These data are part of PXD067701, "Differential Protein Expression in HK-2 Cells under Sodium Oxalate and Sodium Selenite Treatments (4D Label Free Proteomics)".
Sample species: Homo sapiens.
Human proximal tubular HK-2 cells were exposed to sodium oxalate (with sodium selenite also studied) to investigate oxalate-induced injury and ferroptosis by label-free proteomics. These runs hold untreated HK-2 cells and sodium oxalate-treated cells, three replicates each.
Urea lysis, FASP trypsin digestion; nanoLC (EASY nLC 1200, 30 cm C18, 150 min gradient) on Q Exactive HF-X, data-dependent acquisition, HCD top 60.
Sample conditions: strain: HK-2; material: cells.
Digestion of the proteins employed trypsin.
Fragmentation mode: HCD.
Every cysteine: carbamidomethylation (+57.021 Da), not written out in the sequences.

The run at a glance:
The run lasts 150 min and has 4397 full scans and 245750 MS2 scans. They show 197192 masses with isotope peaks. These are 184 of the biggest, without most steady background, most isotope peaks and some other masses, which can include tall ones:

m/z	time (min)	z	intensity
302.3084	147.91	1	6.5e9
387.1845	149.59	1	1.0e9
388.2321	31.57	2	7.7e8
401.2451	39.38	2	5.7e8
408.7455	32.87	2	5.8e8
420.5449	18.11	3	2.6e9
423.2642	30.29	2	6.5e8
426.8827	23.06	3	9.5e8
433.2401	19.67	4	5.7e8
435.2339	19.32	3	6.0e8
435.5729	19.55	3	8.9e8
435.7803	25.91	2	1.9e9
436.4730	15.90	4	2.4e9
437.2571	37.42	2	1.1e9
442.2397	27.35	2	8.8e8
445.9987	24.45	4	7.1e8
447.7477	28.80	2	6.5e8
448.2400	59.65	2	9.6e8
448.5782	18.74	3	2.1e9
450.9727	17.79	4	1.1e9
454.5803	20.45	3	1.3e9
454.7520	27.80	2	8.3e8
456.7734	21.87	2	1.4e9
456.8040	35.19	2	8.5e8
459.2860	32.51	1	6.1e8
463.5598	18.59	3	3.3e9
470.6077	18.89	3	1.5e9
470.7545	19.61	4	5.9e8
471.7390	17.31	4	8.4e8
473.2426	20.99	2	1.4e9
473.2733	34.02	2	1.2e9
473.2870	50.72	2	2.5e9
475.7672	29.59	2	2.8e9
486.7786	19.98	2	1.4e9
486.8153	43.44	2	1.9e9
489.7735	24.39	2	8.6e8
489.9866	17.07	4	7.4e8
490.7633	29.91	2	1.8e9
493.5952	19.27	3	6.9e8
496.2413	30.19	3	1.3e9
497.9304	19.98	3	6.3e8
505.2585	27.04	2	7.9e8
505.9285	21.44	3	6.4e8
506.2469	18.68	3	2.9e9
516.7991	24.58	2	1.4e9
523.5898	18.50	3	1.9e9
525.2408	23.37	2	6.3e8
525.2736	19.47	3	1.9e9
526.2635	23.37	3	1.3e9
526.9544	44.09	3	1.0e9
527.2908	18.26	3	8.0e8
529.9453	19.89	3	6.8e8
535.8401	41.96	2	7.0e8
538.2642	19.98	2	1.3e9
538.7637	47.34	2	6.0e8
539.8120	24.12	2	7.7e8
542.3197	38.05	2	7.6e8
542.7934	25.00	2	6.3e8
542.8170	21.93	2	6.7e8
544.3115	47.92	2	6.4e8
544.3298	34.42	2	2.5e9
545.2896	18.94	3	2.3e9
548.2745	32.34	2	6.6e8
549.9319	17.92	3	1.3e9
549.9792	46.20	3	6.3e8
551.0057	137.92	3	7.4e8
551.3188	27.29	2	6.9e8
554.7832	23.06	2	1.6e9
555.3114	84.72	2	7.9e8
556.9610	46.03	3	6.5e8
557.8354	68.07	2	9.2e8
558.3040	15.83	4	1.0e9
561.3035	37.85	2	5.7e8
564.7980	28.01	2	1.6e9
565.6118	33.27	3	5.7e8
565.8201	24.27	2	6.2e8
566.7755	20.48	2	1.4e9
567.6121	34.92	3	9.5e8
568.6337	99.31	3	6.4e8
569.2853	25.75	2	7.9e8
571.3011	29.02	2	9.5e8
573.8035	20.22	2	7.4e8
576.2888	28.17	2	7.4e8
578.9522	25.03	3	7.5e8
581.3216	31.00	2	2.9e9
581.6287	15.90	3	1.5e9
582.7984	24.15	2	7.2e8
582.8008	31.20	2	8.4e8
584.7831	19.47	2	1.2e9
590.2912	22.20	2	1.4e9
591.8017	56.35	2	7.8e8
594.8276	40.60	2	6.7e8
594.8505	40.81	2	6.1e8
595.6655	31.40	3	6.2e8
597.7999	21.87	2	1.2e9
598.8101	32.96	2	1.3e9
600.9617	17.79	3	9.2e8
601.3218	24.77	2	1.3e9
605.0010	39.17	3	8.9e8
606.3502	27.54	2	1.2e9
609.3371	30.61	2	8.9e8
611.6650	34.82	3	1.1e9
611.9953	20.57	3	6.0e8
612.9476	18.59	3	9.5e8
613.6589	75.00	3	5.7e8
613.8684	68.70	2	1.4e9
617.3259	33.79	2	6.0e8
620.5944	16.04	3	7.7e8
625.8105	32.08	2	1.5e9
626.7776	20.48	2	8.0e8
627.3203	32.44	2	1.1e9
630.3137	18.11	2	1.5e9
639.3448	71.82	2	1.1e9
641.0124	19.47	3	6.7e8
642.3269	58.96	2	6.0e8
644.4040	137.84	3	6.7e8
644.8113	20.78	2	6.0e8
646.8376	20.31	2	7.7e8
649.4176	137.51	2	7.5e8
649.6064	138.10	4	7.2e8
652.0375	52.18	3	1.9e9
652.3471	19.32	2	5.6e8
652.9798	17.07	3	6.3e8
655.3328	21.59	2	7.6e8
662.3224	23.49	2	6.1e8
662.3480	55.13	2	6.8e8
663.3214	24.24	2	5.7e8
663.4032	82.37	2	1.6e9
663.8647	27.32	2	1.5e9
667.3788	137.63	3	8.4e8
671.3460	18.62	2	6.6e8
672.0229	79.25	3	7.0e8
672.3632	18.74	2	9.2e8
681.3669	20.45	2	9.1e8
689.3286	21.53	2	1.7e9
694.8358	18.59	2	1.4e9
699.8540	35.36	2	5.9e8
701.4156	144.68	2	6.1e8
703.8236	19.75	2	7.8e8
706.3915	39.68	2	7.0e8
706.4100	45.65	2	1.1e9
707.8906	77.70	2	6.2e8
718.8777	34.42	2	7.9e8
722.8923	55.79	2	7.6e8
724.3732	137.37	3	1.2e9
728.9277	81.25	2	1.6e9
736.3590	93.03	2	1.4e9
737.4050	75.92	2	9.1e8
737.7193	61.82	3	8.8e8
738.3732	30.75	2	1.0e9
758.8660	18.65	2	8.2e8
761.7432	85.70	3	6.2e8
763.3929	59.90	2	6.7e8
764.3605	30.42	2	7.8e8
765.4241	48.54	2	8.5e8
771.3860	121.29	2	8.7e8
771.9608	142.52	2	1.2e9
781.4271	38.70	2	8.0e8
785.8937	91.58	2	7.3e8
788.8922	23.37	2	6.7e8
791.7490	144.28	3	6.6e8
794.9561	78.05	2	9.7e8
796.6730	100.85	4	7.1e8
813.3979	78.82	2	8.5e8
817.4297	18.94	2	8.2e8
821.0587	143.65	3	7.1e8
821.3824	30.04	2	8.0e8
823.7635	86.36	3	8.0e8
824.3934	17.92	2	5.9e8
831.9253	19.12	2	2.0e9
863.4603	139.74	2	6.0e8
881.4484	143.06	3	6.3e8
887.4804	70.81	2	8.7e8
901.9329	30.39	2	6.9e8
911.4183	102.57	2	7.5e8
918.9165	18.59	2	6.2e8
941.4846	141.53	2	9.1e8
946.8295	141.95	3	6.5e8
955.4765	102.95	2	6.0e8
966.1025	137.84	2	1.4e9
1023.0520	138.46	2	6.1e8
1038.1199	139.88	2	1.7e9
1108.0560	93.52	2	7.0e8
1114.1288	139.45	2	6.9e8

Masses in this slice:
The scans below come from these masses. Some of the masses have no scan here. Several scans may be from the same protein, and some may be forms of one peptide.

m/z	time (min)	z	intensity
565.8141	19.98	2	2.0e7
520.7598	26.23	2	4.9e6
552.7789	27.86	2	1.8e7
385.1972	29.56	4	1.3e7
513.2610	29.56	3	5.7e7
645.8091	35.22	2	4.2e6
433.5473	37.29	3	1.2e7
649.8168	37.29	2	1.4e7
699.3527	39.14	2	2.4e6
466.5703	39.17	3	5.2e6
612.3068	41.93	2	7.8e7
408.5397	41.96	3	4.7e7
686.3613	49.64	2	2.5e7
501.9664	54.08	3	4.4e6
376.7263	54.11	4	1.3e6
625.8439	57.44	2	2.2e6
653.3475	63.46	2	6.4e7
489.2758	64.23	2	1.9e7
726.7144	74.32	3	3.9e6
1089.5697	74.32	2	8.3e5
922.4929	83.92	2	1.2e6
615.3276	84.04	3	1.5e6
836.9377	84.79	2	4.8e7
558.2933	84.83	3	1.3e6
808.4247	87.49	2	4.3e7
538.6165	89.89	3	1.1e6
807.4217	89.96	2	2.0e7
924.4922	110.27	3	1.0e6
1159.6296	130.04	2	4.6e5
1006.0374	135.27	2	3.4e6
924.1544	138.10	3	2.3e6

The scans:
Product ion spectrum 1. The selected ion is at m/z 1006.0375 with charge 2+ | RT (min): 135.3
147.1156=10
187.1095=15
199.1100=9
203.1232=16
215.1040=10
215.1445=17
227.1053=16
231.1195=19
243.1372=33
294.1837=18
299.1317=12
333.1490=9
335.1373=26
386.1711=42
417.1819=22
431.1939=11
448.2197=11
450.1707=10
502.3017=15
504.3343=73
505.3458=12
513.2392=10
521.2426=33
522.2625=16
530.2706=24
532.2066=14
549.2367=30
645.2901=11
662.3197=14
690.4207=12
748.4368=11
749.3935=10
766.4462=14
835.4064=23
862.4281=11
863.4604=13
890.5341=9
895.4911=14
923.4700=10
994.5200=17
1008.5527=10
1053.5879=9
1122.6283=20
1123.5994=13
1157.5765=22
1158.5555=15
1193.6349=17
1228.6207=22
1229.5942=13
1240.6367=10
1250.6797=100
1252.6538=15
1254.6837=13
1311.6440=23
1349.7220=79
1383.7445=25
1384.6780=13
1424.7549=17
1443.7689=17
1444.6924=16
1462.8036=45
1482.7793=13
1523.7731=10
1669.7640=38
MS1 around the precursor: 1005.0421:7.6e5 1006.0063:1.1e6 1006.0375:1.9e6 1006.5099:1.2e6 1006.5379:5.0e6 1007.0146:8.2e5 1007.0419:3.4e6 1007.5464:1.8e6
Hits:
#1 DVNGYIVGANIETYLLEK - 0.99
Annotated peaks: 147.1156 = y1; 187.1095 = a2; 215.1040 = b2; 335.1373 = int. NGY; 386.1711 = b4; 448.2197 = int. NGYI; 521.2426 = a5; 532.2066 = b5-17; 549.2367 = b5; 645.2901 = b6-17; 662.3197 = b6; 748.4368 = y6-18; 749.3935 = y6-17; 766.4462 = y6; 895.4911 = y7; 1008.5527 = y8; 1122.6283 = y9; 1193.6349 = y10; 1250.6797 = y11; 1349.7220 = y12; 1462.8036 = y13

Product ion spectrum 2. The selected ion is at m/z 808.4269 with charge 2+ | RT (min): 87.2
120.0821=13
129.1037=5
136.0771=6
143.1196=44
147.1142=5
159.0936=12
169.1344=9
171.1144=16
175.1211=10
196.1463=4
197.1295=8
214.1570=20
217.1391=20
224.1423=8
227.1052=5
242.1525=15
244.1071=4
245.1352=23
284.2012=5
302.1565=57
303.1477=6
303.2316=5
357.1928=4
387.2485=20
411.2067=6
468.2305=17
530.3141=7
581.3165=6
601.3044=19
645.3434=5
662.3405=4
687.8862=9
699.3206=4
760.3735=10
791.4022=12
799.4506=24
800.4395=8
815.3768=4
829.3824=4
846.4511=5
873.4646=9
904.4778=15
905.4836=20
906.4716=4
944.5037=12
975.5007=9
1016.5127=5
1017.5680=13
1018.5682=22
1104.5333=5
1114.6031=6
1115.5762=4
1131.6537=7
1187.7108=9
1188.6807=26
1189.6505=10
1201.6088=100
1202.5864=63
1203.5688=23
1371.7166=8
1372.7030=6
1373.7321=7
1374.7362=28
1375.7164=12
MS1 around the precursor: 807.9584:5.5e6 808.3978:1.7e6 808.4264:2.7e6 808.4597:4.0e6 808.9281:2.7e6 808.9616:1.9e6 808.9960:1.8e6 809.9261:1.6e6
Hits:
#1 IMGIPEEEQMGLLR - 0.99
Annotated peaks: 175.1211 = y1; 217.1391 = a2; 245.1352 = b2; 284.2012 = int. GLL; 302.1565 = b3; 601.3044 = y10^2; 846.4511 = y7; 975.5007 = y8; 1104.5333 = y9; 1201.6088 = y10; 1371.7166 = y12

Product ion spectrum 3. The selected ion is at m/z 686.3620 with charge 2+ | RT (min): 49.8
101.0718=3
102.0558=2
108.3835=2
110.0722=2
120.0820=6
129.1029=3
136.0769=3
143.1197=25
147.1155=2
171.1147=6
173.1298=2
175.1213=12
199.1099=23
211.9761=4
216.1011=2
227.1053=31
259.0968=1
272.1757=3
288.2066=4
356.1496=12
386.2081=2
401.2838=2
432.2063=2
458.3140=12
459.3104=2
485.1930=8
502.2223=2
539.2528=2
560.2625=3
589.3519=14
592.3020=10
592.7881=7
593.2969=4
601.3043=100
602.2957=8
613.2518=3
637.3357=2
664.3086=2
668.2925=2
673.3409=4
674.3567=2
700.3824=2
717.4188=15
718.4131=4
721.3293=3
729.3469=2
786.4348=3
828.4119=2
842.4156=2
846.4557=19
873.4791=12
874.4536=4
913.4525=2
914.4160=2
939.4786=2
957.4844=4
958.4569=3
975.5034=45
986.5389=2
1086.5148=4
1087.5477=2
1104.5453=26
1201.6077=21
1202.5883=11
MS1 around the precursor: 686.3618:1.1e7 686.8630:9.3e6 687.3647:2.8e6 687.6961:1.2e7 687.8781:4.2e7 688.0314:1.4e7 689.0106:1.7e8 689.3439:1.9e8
Relative to scan 2, the neutral mass is about 244.13 Da lighter. Recurring here: scan 2's y1, y7, y8, y9, y10 and y10^2.
Hits:
#1 GIPEEEQMGLLR - 0.99
Annotated peaks: 101.0718 = immonium Q; 102.0558 = immonium E; 143.1197 = a2; 171.1147 = b2; 175.1213 = y1; 199.1099 = int. PE-28; 227.1053 = int. PE; 259.0968 = int. EE; 288.2066 = y2; 356.1496 = int. PEE; 458.3140 = y4; 485.1930 = int. PEEE; 589.3519 = y5; 592.3020 = y10-18^2; 592.7881 = y10-17^2; 601.3043 = y10^2; 613.2518 = int. PEEEQ; 700.3824 = y6-17; 717.4188 = y6; 846.4557 = y7; 914.4160 = b8; 957.4844 = y8-18; 975.5034 = y8; 1104.5453 = y9; 1201.6077 = y10

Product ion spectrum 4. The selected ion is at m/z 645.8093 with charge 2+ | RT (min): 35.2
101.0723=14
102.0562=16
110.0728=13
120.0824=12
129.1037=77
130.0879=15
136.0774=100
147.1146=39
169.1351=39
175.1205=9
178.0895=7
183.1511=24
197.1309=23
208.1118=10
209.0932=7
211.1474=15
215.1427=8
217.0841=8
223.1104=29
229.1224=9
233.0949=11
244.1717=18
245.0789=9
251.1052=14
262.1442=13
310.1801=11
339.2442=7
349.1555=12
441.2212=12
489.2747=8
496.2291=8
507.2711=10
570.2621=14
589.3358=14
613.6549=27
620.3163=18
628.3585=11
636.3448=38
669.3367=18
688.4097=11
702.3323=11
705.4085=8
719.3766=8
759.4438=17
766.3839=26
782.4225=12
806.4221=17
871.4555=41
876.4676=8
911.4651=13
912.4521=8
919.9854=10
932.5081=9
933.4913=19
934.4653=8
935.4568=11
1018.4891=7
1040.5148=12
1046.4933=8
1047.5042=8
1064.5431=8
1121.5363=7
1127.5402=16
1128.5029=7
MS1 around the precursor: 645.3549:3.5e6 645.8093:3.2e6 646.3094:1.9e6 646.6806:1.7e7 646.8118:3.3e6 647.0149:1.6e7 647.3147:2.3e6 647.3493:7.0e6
Hits:
#1 YSEEIVEMYK - 0.99
Annotated peaks: 102.0562 = immonium E; 129.1037 = y1-18; 130.0879 = y1-17; 136.0774 = immonium Y; 147.1146 = y1; 223.1104 = a2; 233.0949 = b2-18; 251.1052 = b2; 310.1801 = y2; 441.2212 = y3; 570.2621 = y4; 669.3367 = y5; 782.4225 = y6; 911.4651 = y7; 1040.5148 = y8; 1127.5402 = y9

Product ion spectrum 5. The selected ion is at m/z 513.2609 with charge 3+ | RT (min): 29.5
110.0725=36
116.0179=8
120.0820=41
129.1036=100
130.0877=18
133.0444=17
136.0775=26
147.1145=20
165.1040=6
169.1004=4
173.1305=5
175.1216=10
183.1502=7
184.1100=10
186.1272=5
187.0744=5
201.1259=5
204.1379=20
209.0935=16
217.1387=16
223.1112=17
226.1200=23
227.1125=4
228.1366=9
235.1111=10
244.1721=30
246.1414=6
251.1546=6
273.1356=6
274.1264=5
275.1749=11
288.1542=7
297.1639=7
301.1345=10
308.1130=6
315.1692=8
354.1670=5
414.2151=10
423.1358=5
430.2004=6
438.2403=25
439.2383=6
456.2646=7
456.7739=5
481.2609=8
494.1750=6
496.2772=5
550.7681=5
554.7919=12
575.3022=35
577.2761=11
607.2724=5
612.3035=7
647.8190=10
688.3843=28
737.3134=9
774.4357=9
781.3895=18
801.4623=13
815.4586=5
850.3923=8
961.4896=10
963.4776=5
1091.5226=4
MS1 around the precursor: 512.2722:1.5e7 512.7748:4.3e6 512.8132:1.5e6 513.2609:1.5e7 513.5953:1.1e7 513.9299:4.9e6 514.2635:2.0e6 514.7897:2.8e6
Hits:
#1 DKADFCIIHYAGK - 0.99
Annotated peaks: 110.0725 = immonium H; 120.0820 = immonium F; 129.1036 = y1-18; 130.0877 = y1-17; 133.0444 = immonium C(cam); 136.0775 = immonium Y; 147.1145 = y1; 186.1272 = y2-18; 187.0744 = int. AD; 204.1379 = y2; 226.1200 = b2-18; 235.1111 = int. YA; 251.1546 = int. IH; 273.1356 = int. HY-28; 274.1264 = int. CI; 275.1749 = y3; 288.1542 = y5^2; 297.1639 = b3-18; 301.1345 = int. HY; 308.1130 = int. FC; 315.1692 = b3; 423.1358 = int. DFC; 430.2004 = b4; 438.2403 = y4; 481.2609 = y8^2; 494.1750 = int. ADFC; 550.7681 = b9^2; 554.7919 = y9^2; 575.3022 = y5; 577.2761 = b5; 612.3035 = y10^2; 647.8190 = y11^2; 688.3843 = y6; 737.3134 = b6; 801.4623 = y7; 850.3923 = b7; 961.4896 = y8; 963.4776 = b8

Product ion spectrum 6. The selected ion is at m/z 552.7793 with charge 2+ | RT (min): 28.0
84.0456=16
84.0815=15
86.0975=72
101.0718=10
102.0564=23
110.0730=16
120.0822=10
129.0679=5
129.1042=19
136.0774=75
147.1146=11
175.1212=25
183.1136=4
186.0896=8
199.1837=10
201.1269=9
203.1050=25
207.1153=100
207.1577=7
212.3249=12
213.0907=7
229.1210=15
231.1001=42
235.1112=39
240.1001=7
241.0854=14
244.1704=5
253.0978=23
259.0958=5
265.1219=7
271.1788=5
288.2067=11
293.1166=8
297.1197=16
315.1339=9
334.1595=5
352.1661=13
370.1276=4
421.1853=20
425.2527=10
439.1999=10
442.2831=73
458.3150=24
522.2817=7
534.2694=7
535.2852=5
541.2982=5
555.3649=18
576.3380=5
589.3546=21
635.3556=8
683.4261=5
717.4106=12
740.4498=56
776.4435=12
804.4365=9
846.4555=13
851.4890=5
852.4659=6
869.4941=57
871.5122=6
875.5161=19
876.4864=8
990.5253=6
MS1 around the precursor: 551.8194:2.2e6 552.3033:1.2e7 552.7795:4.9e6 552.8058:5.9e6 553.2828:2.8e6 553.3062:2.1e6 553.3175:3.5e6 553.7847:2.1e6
Compared with scan 3, this peptide measures about 267.17 Da lighter. Shared peaks include that scan's y1, y2, y4, y5, y6 and y7.
Hits:
#1 EEEQMGLLR - 0.95
Annotated peaks: 84.0456 = immonium E-18; 86.0975 = immonium L/I; 101.0718 = immonium Q; 102.0564 = a1; 175.1212 = y1; 231.1001 = a2; 241.0854 = b2-18; 259.0958 = b2; 271.1788 = y2-17; 288.2067 = y2; 370.1276 = b3-18; 458.3150 = y4; 589.3546 = y5; 717.4106 = y6; 846.4555 = y7

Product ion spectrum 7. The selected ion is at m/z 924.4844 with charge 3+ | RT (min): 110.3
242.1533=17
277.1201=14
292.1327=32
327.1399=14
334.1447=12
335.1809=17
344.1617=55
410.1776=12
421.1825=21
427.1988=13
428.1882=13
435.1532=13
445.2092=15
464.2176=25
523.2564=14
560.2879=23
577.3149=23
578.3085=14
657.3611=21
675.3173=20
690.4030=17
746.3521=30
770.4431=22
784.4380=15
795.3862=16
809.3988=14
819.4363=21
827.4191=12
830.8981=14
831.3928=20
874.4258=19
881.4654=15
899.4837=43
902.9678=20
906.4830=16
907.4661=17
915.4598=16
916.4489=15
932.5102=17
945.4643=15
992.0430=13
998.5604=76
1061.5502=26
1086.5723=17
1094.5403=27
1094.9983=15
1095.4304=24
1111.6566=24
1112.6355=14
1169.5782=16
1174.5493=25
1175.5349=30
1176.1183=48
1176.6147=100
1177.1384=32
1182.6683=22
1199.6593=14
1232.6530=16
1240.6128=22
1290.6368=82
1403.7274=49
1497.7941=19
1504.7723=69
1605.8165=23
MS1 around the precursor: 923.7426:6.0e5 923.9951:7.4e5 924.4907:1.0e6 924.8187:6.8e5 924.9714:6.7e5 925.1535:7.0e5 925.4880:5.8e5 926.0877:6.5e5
Hits:
#1 SGFEPASLKEEVGEEAIVELVEN(-17.03)GKK - 0.35
Annotated peaks: 292.1327 = b3; 334.1447 = int. GFE; 421.1825 = b4; 445.2092 = int. FEPA; 657.3611 = y6; 770.4431 = y7; 795.3862 = b15^2; 830.8981 = b16^2; 831.3928 = b16^2 M+1; 881.4654 = y8-18; 899.4837 = y8; 992.0430 = y18^2; 998.5604 = y9; 1111.6566 = y10; 1175.5349 = b11; 1176.1183 = y22^2; 1176.6147 = y22^2 M+1; 1182.6683 = y11; 1240.6128 = b24-17^2; 1497.7941 = y14

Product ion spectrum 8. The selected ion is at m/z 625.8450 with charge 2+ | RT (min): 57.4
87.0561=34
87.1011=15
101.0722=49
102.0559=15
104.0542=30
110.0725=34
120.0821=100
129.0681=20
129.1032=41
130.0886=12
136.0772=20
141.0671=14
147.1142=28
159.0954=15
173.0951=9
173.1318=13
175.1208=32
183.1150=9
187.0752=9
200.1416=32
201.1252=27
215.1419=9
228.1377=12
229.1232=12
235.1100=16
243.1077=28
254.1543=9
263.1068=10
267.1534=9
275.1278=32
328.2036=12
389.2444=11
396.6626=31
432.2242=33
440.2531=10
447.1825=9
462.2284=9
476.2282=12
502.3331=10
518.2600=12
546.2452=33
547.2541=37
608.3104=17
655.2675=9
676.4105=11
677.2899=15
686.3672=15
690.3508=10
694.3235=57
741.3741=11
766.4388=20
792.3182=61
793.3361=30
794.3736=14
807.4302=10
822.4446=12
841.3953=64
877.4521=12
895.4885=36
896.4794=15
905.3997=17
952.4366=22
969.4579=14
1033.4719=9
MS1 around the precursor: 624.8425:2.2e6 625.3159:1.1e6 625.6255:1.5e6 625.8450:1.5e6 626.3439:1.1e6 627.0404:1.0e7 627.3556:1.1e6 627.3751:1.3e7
Compared with scan 1, this peptide measures about 760.38 Da lighter. Recurring here: scan 1's y1, y6 and y7.
Hits:
#1 GANIETYLLEK - 0.99
Annotated peaks: 87.0561 = immonium N; 101.0722 = a2; 102.0559 = immonium E; 129.0681 = b2; 129.1032 = y1-18; 130.0886 = y1-17; 136.0772 = immonium Y; 147.1142 = y1; 243.1077 = b3; 389.2444 = y3; 502.3331 = y4; 766.4388 = y6; 877.4521 = y7-18; 895.4885 = y7

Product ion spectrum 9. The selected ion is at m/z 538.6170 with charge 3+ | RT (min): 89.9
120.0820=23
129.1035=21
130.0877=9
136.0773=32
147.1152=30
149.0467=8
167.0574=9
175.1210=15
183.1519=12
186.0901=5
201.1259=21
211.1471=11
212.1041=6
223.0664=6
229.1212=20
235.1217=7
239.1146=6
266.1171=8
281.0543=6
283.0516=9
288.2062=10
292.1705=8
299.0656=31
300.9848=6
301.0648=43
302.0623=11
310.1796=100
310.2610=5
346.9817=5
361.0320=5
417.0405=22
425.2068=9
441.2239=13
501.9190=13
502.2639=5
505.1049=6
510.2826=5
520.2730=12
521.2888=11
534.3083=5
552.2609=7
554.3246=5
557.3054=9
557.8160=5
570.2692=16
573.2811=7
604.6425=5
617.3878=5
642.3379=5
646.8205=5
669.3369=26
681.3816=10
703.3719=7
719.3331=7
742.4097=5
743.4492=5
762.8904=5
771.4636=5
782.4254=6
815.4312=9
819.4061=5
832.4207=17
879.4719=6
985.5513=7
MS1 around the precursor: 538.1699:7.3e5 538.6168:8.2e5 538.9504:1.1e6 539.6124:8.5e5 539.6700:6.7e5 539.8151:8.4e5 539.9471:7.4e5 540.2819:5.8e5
Against scan 4, the neutral mass is about 323.23 Da heavier. Shared peaks include scan 4's y1, y2, y3, y4, y5 and y6.
Hits:
#1 LPIYSEEIVEMYK - 0.99
Annotated peaks: 129.1035 = y1-18; 130.0877 = y1-17; 136.0773 = immonium Y; 147.1152 = y1; 183.1519 = a2; 211.1471 = b2; 292.1705 = y2-18; 310.1796 = y2; 441.2239 = y3; 552.2609 = y4-18; 570.2692 = y4; 669.3369 = y5; 703.3719 = b6; 719.3331 = int. PIYSEE; 782.4254 = y6; 832.4207 = b7

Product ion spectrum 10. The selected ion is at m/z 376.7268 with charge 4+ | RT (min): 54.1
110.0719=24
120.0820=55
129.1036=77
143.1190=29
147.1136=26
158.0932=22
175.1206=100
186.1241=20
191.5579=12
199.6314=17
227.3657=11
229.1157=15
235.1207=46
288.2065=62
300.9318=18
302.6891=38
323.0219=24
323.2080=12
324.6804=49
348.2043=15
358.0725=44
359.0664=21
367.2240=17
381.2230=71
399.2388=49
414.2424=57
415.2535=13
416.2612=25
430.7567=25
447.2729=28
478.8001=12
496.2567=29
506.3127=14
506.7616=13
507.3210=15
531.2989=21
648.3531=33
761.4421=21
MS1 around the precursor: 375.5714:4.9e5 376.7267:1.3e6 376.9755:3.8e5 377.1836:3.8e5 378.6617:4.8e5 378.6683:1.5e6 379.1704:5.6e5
Hits:
#1 GKLDPHLVLDQLR - 0.99
Annotated peaks: 110.0719 = immonium H; 158.0932 = y1-17; 175.1206 = y1; 186.1241 = b2; 235.1207 = int. PH; 288.2065 = y2; 324.6804 = b6^2; 348.2043 = int. PHL; 381.2230 = b7^2; 399.2388 = y3-17; 414.2424 = b4; 416.2612 = y3; 430.7567 = b8^2; 447.2729 = int. PHLV; 531.2989 = y4; 648.3531 = b6; 761.4421 = b7

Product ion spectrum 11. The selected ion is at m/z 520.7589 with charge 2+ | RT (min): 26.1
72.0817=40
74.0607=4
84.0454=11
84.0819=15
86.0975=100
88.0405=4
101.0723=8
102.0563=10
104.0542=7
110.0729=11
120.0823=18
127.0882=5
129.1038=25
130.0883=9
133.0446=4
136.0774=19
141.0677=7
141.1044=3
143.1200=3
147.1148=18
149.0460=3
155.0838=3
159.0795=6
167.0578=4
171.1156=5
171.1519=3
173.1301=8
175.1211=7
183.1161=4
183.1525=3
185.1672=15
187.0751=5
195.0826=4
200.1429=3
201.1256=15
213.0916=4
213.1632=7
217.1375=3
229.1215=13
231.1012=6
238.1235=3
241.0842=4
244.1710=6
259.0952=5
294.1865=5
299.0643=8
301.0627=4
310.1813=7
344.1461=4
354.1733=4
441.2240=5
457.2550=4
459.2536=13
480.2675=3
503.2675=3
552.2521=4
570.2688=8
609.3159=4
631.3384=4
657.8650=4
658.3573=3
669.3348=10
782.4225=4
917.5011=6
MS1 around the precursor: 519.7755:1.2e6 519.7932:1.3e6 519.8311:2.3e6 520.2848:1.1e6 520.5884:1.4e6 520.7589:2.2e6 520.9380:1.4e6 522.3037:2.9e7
Compared with scan 4, this peptide measures about 250.10 Da lighter. Shared peaks include scan 4's y1, y2, y3, y4, y5 and y6.
Hits:
#1 EEIVEMYK - 0.99
Annotated peaks: 72.0817 = immonium V; 84.0454 = immonium E-18; 84.0819 = immonium K-17; 86.0975 = immonium L/I; 102.0563 = a1; 104.0542 = immonium M; 129.1038 = y1-18; 130.0883 = y1-17; 136.0774 = immonium Y; 147.1148 = y1; 185.1672 = int. IV-28; 201.1256 = int. VE-28; 213.1632 = int. IV; 229.1215 = int. VE; 231.1012 = a2; 241.0842 = b2-18; 259.0952 = b2; 310.1813 = y2; 354.1733 = b3-18; 441.2240 = y3; 552.2521 = y4-18; 570.2688 = y4; 669.3348 = y5; 782.4225 = y6

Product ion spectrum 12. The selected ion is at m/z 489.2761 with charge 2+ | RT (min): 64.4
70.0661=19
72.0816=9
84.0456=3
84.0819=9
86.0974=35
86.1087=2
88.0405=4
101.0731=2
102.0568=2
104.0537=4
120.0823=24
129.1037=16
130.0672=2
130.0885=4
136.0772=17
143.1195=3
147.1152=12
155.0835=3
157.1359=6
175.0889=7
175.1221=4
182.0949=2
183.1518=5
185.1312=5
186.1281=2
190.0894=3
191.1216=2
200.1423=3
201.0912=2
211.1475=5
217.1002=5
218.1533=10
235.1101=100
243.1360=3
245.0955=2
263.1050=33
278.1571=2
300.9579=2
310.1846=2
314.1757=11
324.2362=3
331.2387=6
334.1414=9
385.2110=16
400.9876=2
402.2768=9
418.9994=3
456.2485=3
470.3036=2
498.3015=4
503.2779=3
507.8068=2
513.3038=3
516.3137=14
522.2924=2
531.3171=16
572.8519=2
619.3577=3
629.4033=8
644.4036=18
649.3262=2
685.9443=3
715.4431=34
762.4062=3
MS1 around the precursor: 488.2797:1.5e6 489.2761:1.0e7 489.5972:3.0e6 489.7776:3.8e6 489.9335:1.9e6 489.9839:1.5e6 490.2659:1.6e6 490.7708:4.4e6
Hits:
#1 DFAIEALAK - 0.70
#2 DFALEALAK - 0.25
These differ only by I and L, which have the same mass.
Annotated peaks (top candidate): 84.0456 = immonium E-18; 84.0819 = immonium K-17; 86.0974 = immonium L/I; 88.0405 = a1; 102.0568 = immonium E; 120.0823 = immonium F; 129.1037 = y1-18; 130.0885 = y1-17; 147.1152 = y1; 157.1359 = int. AI-28; 185.1312 = int. AI; 200.1423 = y2-18; 201.0912 = int. EA; 218.1533 = y2; 235.1101 = a2; 243.1360 = int. IE; 245.0955 = b2-18; 263.1050 = b2; 314.1757 = int. AIE; 331.2387 = y3; 334.1414 = b3; 385.2110 = int. AIEA; 402.2768 = y4; 513.3038 = y5-18; 531.3171 = y5; 644.4036 = y6; 715.4431 = y7

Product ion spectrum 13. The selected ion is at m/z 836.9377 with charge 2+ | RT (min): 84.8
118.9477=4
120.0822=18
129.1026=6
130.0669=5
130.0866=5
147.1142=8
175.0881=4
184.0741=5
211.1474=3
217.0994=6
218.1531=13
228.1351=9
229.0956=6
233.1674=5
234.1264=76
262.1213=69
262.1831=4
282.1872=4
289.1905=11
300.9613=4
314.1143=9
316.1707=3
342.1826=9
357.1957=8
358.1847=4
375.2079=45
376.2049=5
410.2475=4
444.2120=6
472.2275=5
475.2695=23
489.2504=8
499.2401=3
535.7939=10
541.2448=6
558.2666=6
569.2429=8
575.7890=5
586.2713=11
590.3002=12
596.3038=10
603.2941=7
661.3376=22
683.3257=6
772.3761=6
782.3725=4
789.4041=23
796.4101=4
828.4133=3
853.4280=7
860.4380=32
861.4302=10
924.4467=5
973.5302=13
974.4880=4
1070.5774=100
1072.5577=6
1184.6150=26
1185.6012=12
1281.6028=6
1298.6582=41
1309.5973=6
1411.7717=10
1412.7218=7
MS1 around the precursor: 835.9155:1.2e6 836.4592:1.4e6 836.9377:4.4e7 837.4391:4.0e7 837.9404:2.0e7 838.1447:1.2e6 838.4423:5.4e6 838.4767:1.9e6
Hits:
#1 NFINNPLAQADWAAK - 0.99
Annotated peaks: 120.0822 = immonium F; 129.1026 = y1-18; 130.0866 = y1-17; 147.1142 = y1; 211.1474 = int. PL; 218.1531 = y2; 228.1351 = int. IN; 229.0956 = int. NN; 234.1264 = a2; 262.1213 = b2; 289.1905 = y3; 342.1826 = int. INN; 357.1957 = b3-18; 358.1847 = b3-17; 375.2079 = b3; 410.2475 = int. PLAQ; 472.2275 = b4-17; 475.2695 = y4; 489.2504 = b4; 535.7939 = y10^2; 586.2713 = b5-17; 590.3002 = y5; 603.2941 = b5; 661.3376 = y6; 683.3257 = b6-17; 772.3761 = y7-17; 789.4041 = y7; 796.4101 = b7-17; 828.4133 = prec-17^2; 860.4380 = y8; 973.5302 = y9; 1070.5774 = y10; 1184.6150 = y11; 1298.6582 = y12

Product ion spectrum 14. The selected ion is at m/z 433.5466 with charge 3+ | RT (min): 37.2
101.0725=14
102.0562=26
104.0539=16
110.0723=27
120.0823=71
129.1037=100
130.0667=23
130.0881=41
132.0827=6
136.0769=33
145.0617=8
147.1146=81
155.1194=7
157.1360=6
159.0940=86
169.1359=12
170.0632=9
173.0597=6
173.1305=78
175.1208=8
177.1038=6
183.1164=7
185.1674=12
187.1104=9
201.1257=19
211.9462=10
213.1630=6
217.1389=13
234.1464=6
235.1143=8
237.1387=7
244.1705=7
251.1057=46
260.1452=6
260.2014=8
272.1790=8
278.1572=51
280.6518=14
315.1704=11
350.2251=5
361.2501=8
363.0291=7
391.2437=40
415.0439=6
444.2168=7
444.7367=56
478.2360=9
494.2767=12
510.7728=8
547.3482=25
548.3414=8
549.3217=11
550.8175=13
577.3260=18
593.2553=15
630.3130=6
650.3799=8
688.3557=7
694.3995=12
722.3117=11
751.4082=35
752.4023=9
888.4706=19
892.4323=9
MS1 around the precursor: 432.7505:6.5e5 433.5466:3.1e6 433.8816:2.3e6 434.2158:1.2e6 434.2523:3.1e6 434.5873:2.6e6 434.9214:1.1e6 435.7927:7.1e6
Hits:
#1 DYKADEWLMK - 0.99
Annotated peaks: 102.0562 = immonium E; 104.0539 = immonium M; 129.1037 = y1-18; 130.0881 = y1-17; 136.0769 = immonium Y; 147.1146 = y1; 159.0940 = immonium W; 251.1057 = a2; 260.1452 = y2-18; 278.1572 = y2; 280.6518 = y4-17^2; 315.1704 = int. KAD; 391.2437 = y3; 444.2168 = int. KADE; 478.2360 = b4; 510.7728 = y8^2; 577.3260 = y4; 688.3557 = y5-18; 722.3117 = b6; 892.4323 = y7

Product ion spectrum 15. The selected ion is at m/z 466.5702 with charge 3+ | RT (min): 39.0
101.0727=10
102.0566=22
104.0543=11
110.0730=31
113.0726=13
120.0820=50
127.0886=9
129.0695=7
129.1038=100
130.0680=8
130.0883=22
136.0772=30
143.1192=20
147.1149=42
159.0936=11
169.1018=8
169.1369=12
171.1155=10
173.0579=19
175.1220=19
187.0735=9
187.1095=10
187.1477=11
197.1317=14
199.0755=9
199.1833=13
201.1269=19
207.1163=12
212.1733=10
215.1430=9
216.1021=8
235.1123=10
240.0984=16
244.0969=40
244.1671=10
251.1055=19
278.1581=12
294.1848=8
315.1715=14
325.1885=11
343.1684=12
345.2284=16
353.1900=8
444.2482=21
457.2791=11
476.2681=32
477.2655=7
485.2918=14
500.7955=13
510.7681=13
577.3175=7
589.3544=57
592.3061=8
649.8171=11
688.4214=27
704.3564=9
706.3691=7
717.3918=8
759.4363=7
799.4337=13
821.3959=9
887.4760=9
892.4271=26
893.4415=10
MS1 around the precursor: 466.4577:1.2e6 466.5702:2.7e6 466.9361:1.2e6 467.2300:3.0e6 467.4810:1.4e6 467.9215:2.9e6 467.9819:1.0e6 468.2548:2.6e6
Relative to scan 14, this peptide measures about 99.07 Da heavier. Shared peaks include scan 14's y1, y2, y4, y7 and y8^2.
Hits:
#1 VDYKADEWLMK - 0.99
Annotated peaks: 102.0566 = immonium E; 104.0543 = immonium M; 129.1038 = y1-18; 130.0883 = y1-17; 136.0772 = immonium Y; 147.1149 = y1; 159.0936 = immonium W; 187.1095 = a2; 278.1581 = y2; 315.1715 = int. KAD; 510.7681 = y8^2; 577.3175 = y4; 592.3061 = y9^2; 649.8171 = y10^2; 706.3691 = y5; 821.3959 = y6; 892.4271 = y7

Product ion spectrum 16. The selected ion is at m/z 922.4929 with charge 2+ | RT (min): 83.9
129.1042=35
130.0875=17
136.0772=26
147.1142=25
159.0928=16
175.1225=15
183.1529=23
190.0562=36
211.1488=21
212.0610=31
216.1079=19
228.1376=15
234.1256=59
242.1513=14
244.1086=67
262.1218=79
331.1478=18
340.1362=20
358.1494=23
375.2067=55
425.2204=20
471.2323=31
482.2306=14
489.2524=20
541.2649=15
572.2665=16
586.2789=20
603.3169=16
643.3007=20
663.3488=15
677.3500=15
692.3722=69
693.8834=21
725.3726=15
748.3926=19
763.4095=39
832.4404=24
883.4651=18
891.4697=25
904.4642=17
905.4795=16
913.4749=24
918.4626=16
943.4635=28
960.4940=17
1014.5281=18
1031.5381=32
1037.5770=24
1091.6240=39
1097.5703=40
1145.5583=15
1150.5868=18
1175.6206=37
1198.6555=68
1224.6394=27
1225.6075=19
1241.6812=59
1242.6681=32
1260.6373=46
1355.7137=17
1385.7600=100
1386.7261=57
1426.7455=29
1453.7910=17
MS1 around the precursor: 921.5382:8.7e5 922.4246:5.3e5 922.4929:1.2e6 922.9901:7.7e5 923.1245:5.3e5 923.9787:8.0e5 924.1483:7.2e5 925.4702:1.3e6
Against scan 13, this peptide measures about 171.11 Da heavier. The peaks in common include scan 13's b2, b3, b4 and y1. Shifted by that mass: that scan's y6 to 832.4404 (y7 here), y7 to 960.4940 (y8 here), y8 to 1031.5381 (y9 here), y10 to 1241.6812 (y11 here), y11 to 1355.7137 (y12 here).
Hits:
#1 NFINNPLAQADWAAK(+43.01)K - 0.85
Annotated peaks: 129.1042 = y1-18; 130.0875 = y1-17; 147.1142 = y1; 159.0928 = immonium W; 234.1256 = a2; 244.1086 = b2-18; 262.1218 = b2; 375.2067 = b3; 489.2524 = b4; 832.4404 = y7; 913.4749 = prec-18^2; 960.4940 = y8; 1031.5381 = y9; 1224.6394 = y11-17; 1241.6812 = y11; 1355.7137 = y12

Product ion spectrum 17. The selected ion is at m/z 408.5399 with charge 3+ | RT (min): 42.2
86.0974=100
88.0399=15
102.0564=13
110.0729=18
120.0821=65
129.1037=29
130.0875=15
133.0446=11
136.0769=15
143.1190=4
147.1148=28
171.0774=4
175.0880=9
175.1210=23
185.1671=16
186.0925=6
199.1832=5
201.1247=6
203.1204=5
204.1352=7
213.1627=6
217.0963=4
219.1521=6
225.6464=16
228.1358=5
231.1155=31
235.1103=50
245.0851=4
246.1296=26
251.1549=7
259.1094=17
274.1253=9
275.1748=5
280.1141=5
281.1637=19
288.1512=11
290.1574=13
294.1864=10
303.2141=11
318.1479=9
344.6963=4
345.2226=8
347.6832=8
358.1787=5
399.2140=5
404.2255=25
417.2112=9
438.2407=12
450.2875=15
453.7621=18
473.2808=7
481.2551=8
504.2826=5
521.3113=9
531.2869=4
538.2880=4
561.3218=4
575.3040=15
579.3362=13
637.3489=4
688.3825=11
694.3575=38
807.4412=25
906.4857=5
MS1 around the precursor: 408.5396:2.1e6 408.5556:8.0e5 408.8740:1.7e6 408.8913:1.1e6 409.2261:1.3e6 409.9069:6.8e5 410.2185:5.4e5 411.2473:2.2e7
Compared with scan 5, this peptide measures about 314.16 Da lighter. The peaks in common include scan 5's y1, y2, y3, y4, y5, y5^2, y6 and y8^2.
Hits:
#1 DFCIIHYAGK - 0.99
Annotated peaks: 86.0974 = immonium L/I; 88.0399 = a1; 110.0729 = immonium H; 120.0821 = immonium F; 129.1037 = y1-18; 130.0875 = y1-17; 133.0446 = immonium C(cam); 136.0769 = immonium Y; 147.1148 = y1; 204.1352 = y2; 235.1103 = a2; 246.1296 = int. CI-28; 251.1549 = int. IH; 274.1253 = int. CI; 275.1748 = y3; 288.1512 = y5^2; 344.6963 = y6^2; 438.2407 = y4; 481.2551 = y8^2; 575.3040 = y5; 688.3825 = y6

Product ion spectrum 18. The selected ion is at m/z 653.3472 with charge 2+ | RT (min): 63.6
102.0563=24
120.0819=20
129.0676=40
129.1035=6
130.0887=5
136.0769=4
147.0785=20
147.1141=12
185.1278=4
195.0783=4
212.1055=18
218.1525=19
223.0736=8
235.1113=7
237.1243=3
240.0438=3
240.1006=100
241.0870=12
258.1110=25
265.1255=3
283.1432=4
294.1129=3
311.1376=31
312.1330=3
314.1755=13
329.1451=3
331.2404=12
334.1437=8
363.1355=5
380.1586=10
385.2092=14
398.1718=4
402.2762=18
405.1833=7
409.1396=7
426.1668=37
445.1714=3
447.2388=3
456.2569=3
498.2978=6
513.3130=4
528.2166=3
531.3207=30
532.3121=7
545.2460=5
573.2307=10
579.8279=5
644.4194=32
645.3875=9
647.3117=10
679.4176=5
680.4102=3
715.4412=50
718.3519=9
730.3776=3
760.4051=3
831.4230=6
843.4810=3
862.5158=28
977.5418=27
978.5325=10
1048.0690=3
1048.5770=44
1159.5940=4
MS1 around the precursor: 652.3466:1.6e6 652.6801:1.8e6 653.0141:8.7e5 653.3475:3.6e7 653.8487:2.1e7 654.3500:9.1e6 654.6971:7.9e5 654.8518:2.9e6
Hits:
#1 EQADFAIEALAK - 0.75
#2 EQADFALEALAK - 0.25
These differ only by I and L, which have the same mass.
Annotated peaks (top candidate): 102.0563 = a1; 120.0819 = immonium F; 129.1035 = y1-18; 130.0887 = y1-17; 147.1141 = y1; 218.1525 = y2; 240.1006 = b2-18; 241.0870 = b2-17; 258.1110 = b2; 311.1376 = b3-18; 314.1755 = int. AIE; 329.1451 = b3; 331.2404 = y3; 334.1437 = int. ADF; 402.2762 = y4; 405.1833 = int. ADFA; 426.1668 = b4-18; 513.3130 = y5-18; 531.3207 = y5; 573.2307 = b5-18; 579.8279 = y11-18^2; 715.4412 = y7; 862.5158 = y8; 977.5418 = y9; 1048.5770 = y10; 1159.5940 = y11-17

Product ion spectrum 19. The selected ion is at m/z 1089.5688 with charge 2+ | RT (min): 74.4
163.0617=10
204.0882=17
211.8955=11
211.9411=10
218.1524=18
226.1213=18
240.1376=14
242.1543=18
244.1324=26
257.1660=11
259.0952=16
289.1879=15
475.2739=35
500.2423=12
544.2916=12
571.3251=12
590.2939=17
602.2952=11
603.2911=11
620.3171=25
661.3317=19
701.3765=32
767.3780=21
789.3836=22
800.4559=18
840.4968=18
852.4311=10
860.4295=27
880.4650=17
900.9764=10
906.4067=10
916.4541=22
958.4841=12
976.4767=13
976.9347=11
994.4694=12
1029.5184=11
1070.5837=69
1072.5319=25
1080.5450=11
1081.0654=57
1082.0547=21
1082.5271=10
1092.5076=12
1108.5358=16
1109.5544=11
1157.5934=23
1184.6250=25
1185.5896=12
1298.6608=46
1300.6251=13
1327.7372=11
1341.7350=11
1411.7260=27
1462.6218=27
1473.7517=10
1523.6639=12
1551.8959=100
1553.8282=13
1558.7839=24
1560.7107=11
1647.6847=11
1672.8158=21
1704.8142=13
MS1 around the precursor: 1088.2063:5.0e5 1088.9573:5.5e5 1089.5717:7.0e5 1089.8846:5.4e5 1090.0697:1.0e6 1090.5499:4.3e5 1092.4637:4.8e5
Against scan 13, the neutral mass is about 505.26 Da heavier. Recurring here: scan 13's y3, y4, y5, y6, y8, y10, y11 and y12. Shifted by that mass: scan 13's b2 to 767.3780 (b6 here), b3 to 880.4650 (b7 here), b5 to 1108.5358 (b9 here).
Hits:
#1 YVDKNFINNPLAQADWAAK - 0.99
Annotated peaks: 218.1524 = y2; 244.1324 = int. DK; 289.1879 = y3; 475.2739 = y4; 590.2939 = y5; 602.2952 = b5-18; 603.2911 = b10^2; 661.3317 = y6; 767.3780 = b6; 789.3836 = y7; 852.4311 = b15^2; 860.4295 = y8; 880.4650 = b7; 900.9764 = y16^2; 958.4841 = y17^2; 976.4767 = b8-18; 1070.5837 = y10; 1080.5450 = prec-18^2; 1108.5358 = b9; 1184.6250 = y11; 1298.6608 = y12; 1411.7260 = y13; 1558.7839 = y14; 1672.8158 = y15

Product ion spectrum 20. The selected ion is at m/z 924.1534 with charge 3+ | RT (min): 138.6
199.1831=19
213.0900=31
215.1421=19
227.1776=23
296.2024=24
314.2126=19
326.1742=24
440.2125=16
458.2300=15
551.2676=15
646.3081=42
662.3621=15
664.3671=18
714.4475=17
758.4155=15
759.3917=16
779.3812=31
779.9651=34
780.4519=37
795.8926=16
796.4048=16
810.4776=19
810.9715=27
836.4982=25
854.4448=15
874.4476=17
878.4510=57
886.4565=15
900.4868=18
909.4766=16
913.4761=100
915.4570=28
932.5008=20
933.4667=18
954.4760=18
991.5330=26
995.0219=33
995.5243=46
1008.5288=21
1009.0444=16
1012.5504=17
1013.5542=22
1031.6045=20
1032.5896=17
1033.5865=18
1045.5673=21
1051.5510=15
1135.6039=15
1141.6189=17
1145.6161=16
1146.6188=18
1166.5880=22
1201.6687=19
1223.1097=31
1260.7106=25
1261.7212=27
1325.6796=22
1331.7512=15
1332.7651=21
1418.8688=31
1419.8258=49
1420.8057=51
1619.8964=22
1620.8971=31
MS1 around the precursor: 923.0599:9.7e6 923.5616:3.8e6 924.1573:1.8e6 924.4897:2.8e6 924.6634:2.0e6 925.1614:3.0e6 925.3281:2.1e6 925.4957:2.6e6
Hits:
#1 DPLNDNIATLLHQSSDKFVSELWK - 0.55
Annotated peaks: 213.0900 = b2; 326.1742 = b3; 440.2125 = b4; 662.3621 = y5; 795.8926 = y13^2; 900.4868 = y15-17^2; 995.0219 = y17^2; 995.5243 = y17^2 M+1; 1051.5510 = y18^2; 1223.1097 = y21^2; 1325.6796 = y11

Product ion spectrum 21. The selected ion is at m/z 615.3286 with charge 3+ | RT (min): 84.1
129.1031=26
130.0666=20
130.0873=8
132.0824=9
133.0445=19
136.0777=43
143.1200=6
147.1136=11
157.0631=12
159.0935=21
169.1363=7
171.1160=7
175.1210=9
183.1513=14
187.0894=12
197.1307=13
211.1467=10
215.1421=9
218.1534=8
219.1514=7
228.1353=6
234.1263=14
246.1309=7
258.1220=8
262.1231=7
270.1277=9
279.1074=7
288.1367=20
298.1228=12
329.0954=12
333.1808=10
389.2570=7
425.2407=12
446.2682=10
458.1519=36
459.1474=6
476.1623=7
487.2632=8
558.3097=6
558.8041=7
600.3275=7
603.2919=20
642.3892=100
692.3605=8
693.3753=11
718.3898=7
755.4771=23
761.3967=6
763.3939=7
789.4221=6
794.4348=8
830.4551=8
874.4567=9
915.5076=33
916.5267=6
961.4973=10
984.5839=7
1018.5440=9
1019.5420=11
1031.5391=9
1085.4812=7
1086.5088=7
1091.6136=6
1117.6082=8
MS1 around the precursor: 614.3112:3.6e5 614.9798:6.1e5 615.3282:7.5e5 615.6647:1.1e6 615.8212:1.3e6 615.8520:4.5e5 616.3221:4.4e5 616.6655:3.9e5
Hits:
#1 NFINNPLAQADWAAK(+43.01)K - 0.40
Annotated peaks: 129.1031 = y1-18; 130.0873 = y1-17; 147.1136 = y1; 159.0935 = immonium W; 234.1263 = a2; 262.1231 = b2; 389.2570 = y3; 603.2919 = b5; 761.3967 = y6; 1031.5391 = y9

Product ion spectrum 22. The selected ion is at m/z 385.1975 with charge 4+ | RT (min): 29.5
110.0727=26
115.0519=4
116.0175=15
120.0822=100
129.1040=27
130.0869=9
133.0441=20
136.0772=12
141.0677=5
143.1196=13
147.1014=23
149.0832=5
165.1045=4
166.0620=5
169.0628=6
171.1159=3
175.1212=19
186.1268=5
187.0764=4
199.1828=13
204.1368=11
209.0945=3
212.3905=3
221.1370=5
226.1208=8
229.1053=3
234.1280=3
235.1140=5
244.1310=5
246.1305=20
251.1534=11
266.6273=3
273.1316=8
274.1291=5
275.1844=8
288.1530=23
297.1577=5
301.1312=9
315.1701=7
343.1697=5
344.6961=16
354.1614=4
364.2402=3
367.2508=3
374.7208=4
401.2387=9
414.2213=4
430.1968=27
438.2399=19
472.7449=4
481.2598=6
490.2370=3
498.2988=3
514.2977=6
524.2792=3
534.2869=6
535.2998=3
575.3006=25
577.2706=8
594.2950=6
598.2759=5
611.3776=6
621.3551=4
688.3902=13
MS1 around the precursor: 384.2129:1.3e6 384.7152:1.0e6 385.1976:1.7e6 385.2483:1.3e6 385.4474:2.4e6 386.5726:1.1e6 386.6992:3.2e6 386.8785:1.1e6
Same neutral mass as scan 5, in a different charge state and at about the same time. Shared peaks include scan 5's b4, b5, y2, y4, y5, y5^2, y6 and y8^2.
Hits:
#1 DKADFCIIHYAGK - 0.99
Annotated peaks: 110.0727 = immonium H; 120.0822 = immonium F; 129.1040 = y1-18; 130.0869 = y1-17; 133.0441 = immonium C(cam); 136.0772 = immonium Y; 149.0832 = b3-18^2; 186.1268 = y2-18; 204.1368 = y2; 226.1208 = b2-18; 244.1310 = b2; 251.1534 = int. IH; 288.1530 = y5^2; 297.1577 = b3-18; 301.1312 = int. HY; 315.1701 = b3; 344.6961 = y6^2; 364.2402 = int. IIH; 401.2387 = y7^2; 414.2213 = int. IHY; 430.1968 = b4; 438.2399 = y4; 472.7449 = y8-17^2; 481.2598 = y8^2; 575.3006 = y5; 577.2706 = b5; 688.3902 = y6

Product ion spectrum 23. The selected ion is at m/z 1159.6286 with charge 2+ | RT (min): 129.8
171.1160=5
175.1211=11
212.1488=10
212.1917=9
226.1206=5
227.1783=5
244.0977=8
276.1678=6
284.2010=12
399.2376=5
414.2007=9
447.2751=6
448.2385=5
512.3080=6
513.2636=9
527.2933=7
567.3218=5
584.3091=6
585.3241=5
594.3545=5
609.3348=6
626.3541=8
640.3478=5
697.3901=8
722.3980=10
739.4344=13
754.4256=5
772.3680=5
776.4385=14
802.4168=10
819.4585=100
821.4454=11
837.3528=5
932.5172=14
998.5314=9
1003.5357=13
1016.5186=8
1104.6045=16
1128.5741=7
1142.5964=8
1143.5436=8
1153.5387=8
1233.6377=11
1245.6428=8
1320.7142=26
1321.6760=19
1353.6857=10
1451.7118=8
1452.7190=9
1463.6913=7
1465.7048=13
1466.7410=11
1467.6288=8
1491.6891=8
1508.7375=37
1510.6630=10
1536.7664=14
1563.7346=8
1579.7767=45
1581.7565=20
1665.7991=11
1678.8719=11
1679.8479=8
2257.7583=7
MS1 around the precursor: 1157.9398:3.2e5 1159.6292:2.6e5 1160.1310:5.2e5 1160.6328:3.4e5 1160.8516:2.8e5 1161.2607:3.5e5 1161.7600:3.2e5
Hits:
#1 IIGLDQVAGMSETALPGAFK(+43.01)TR - 0.90
Annotated peaks: 175.1211 = y1; 226.1206 = int. PGA; 227.1783 = b2; 276.1678 = y2; 284.2010 = b3; 414.2007 = int. GLDQ; 447.2751 = y3; 512.3080 = b5; 722.3980 = y6; 739.4344 = b7; 802.4168 = y7-17; 819.4585 = y7; 932.5172 = y8; 998.5314 = b10; 1104.6045 = y10; 1233.6377 = y11; 1320.7142 = y12; 1451.7118 = y13; 1452.7190 = y13 M+1; 1508.7375 = y14; 1579.7767 = y15; 1678.8719 = y16

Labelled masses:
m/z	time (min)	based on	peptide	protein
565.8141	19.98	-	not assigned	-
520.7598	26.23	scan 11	EEIVEMYK	MYH9
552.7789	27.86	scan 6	EEEQMGLLR	MYH9
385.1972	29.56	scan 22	DKADFCIIHYAGK	MYH9 (or a close relative)
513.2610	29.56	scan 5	DKADFCIIHYAGK	MYH9 (or a close relative)
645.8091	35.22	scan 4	YSEEIVEMYK	MYH9
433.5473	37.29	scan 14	DYKADEWLMK	MYH9 (or a close relative)
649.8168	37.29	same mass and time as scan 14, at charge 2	DYKADEWLMK	MYH9 (or a close relative)
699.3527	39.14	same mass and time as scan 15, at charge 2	VDYKADEWLMK	MYH9 (or a close relative)
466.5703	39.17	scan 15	VDYKADEWLMK	MYH9 (or a close relative)
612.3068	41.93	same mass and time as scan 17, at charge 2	DFCIIHYAGK	MYH9 (or a close relative)
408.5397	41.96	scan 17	DFCIIHYAGK	MYH9 (or a close relative)
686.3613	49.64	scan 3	GIPEEEQMGLLR	MYH9
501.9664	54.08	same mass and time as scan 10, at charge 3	GKLDPHLVLDQLR	MYH9 (or a close relative)
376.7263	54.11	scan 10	GKLDPHLVLDQLR	MYH9 (or a close relative)
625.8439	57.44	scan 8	GANIETYLLEK	MYH9 (or a close relative)
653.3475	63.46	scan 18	EQADFAIEALAK (I or L uncertain)	MYH9 (or a close relative)
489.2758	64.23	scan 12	DFAIEALAK (I or L uncertain)	MYH9 (or a close relative)
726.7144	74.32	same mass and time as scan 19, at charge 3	YVDKNFINNPLAQADWAAK	MYH9
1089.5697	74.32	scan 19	YVDKNFINNPLAQADWAAK	MYH9
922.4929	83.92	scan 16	NFINNPLAQADWAAK(+43.01)K	MYH9
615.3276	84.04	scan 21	NFINNPLAQADWAAK(+43.01)K (only a guess)	MYH9, if the peptide is right
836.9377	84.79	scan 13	NFINNPLAQADWAAK	MYH9
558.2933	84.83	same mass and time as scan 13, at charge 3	NFINNPLAQADWAAK	MYH9
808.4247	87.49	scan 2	IMGIPEEEQMGLLR	MYH9
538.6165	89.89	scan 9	LPIYSEEIVEMYK	MYH9
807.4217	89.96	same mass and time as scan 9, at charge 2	LPIYSEEIVEMYK	MYH9
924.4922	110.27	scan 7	SGFEPASLKEEVGEEAIVELVEN(-17.03)GKK (only a guess)	MYH9, if the peptide is right
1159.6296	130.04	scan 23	IIGLDQVAGMSETALPGAFK(+43.01)TR	MYH9
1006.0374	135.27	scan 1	DVNGYIVGANIETYLLEK	MYH9
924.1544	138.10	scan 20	DPLNDNIATLLHQSSDKFVSELWK (uncertain)	MYH9, if the peptide is right

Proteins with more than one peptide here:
- Scans 1, 2, 3, 4, 5, 6, 8, 9, 10, 11, 12, 13, 14, 15, 16, 17, 18, 19, 22 and 23: 19 peptides of Myosin-9 (MYH9, P35579). These scans cover residues 11-30, 127-139, 244-261, 328-341, 408-419, 564-587, 618-639 and 681-693 of its 1960 residues. 8 of the peptides could also come from a close relative. Scans 7, 20 and 21 may belong here too.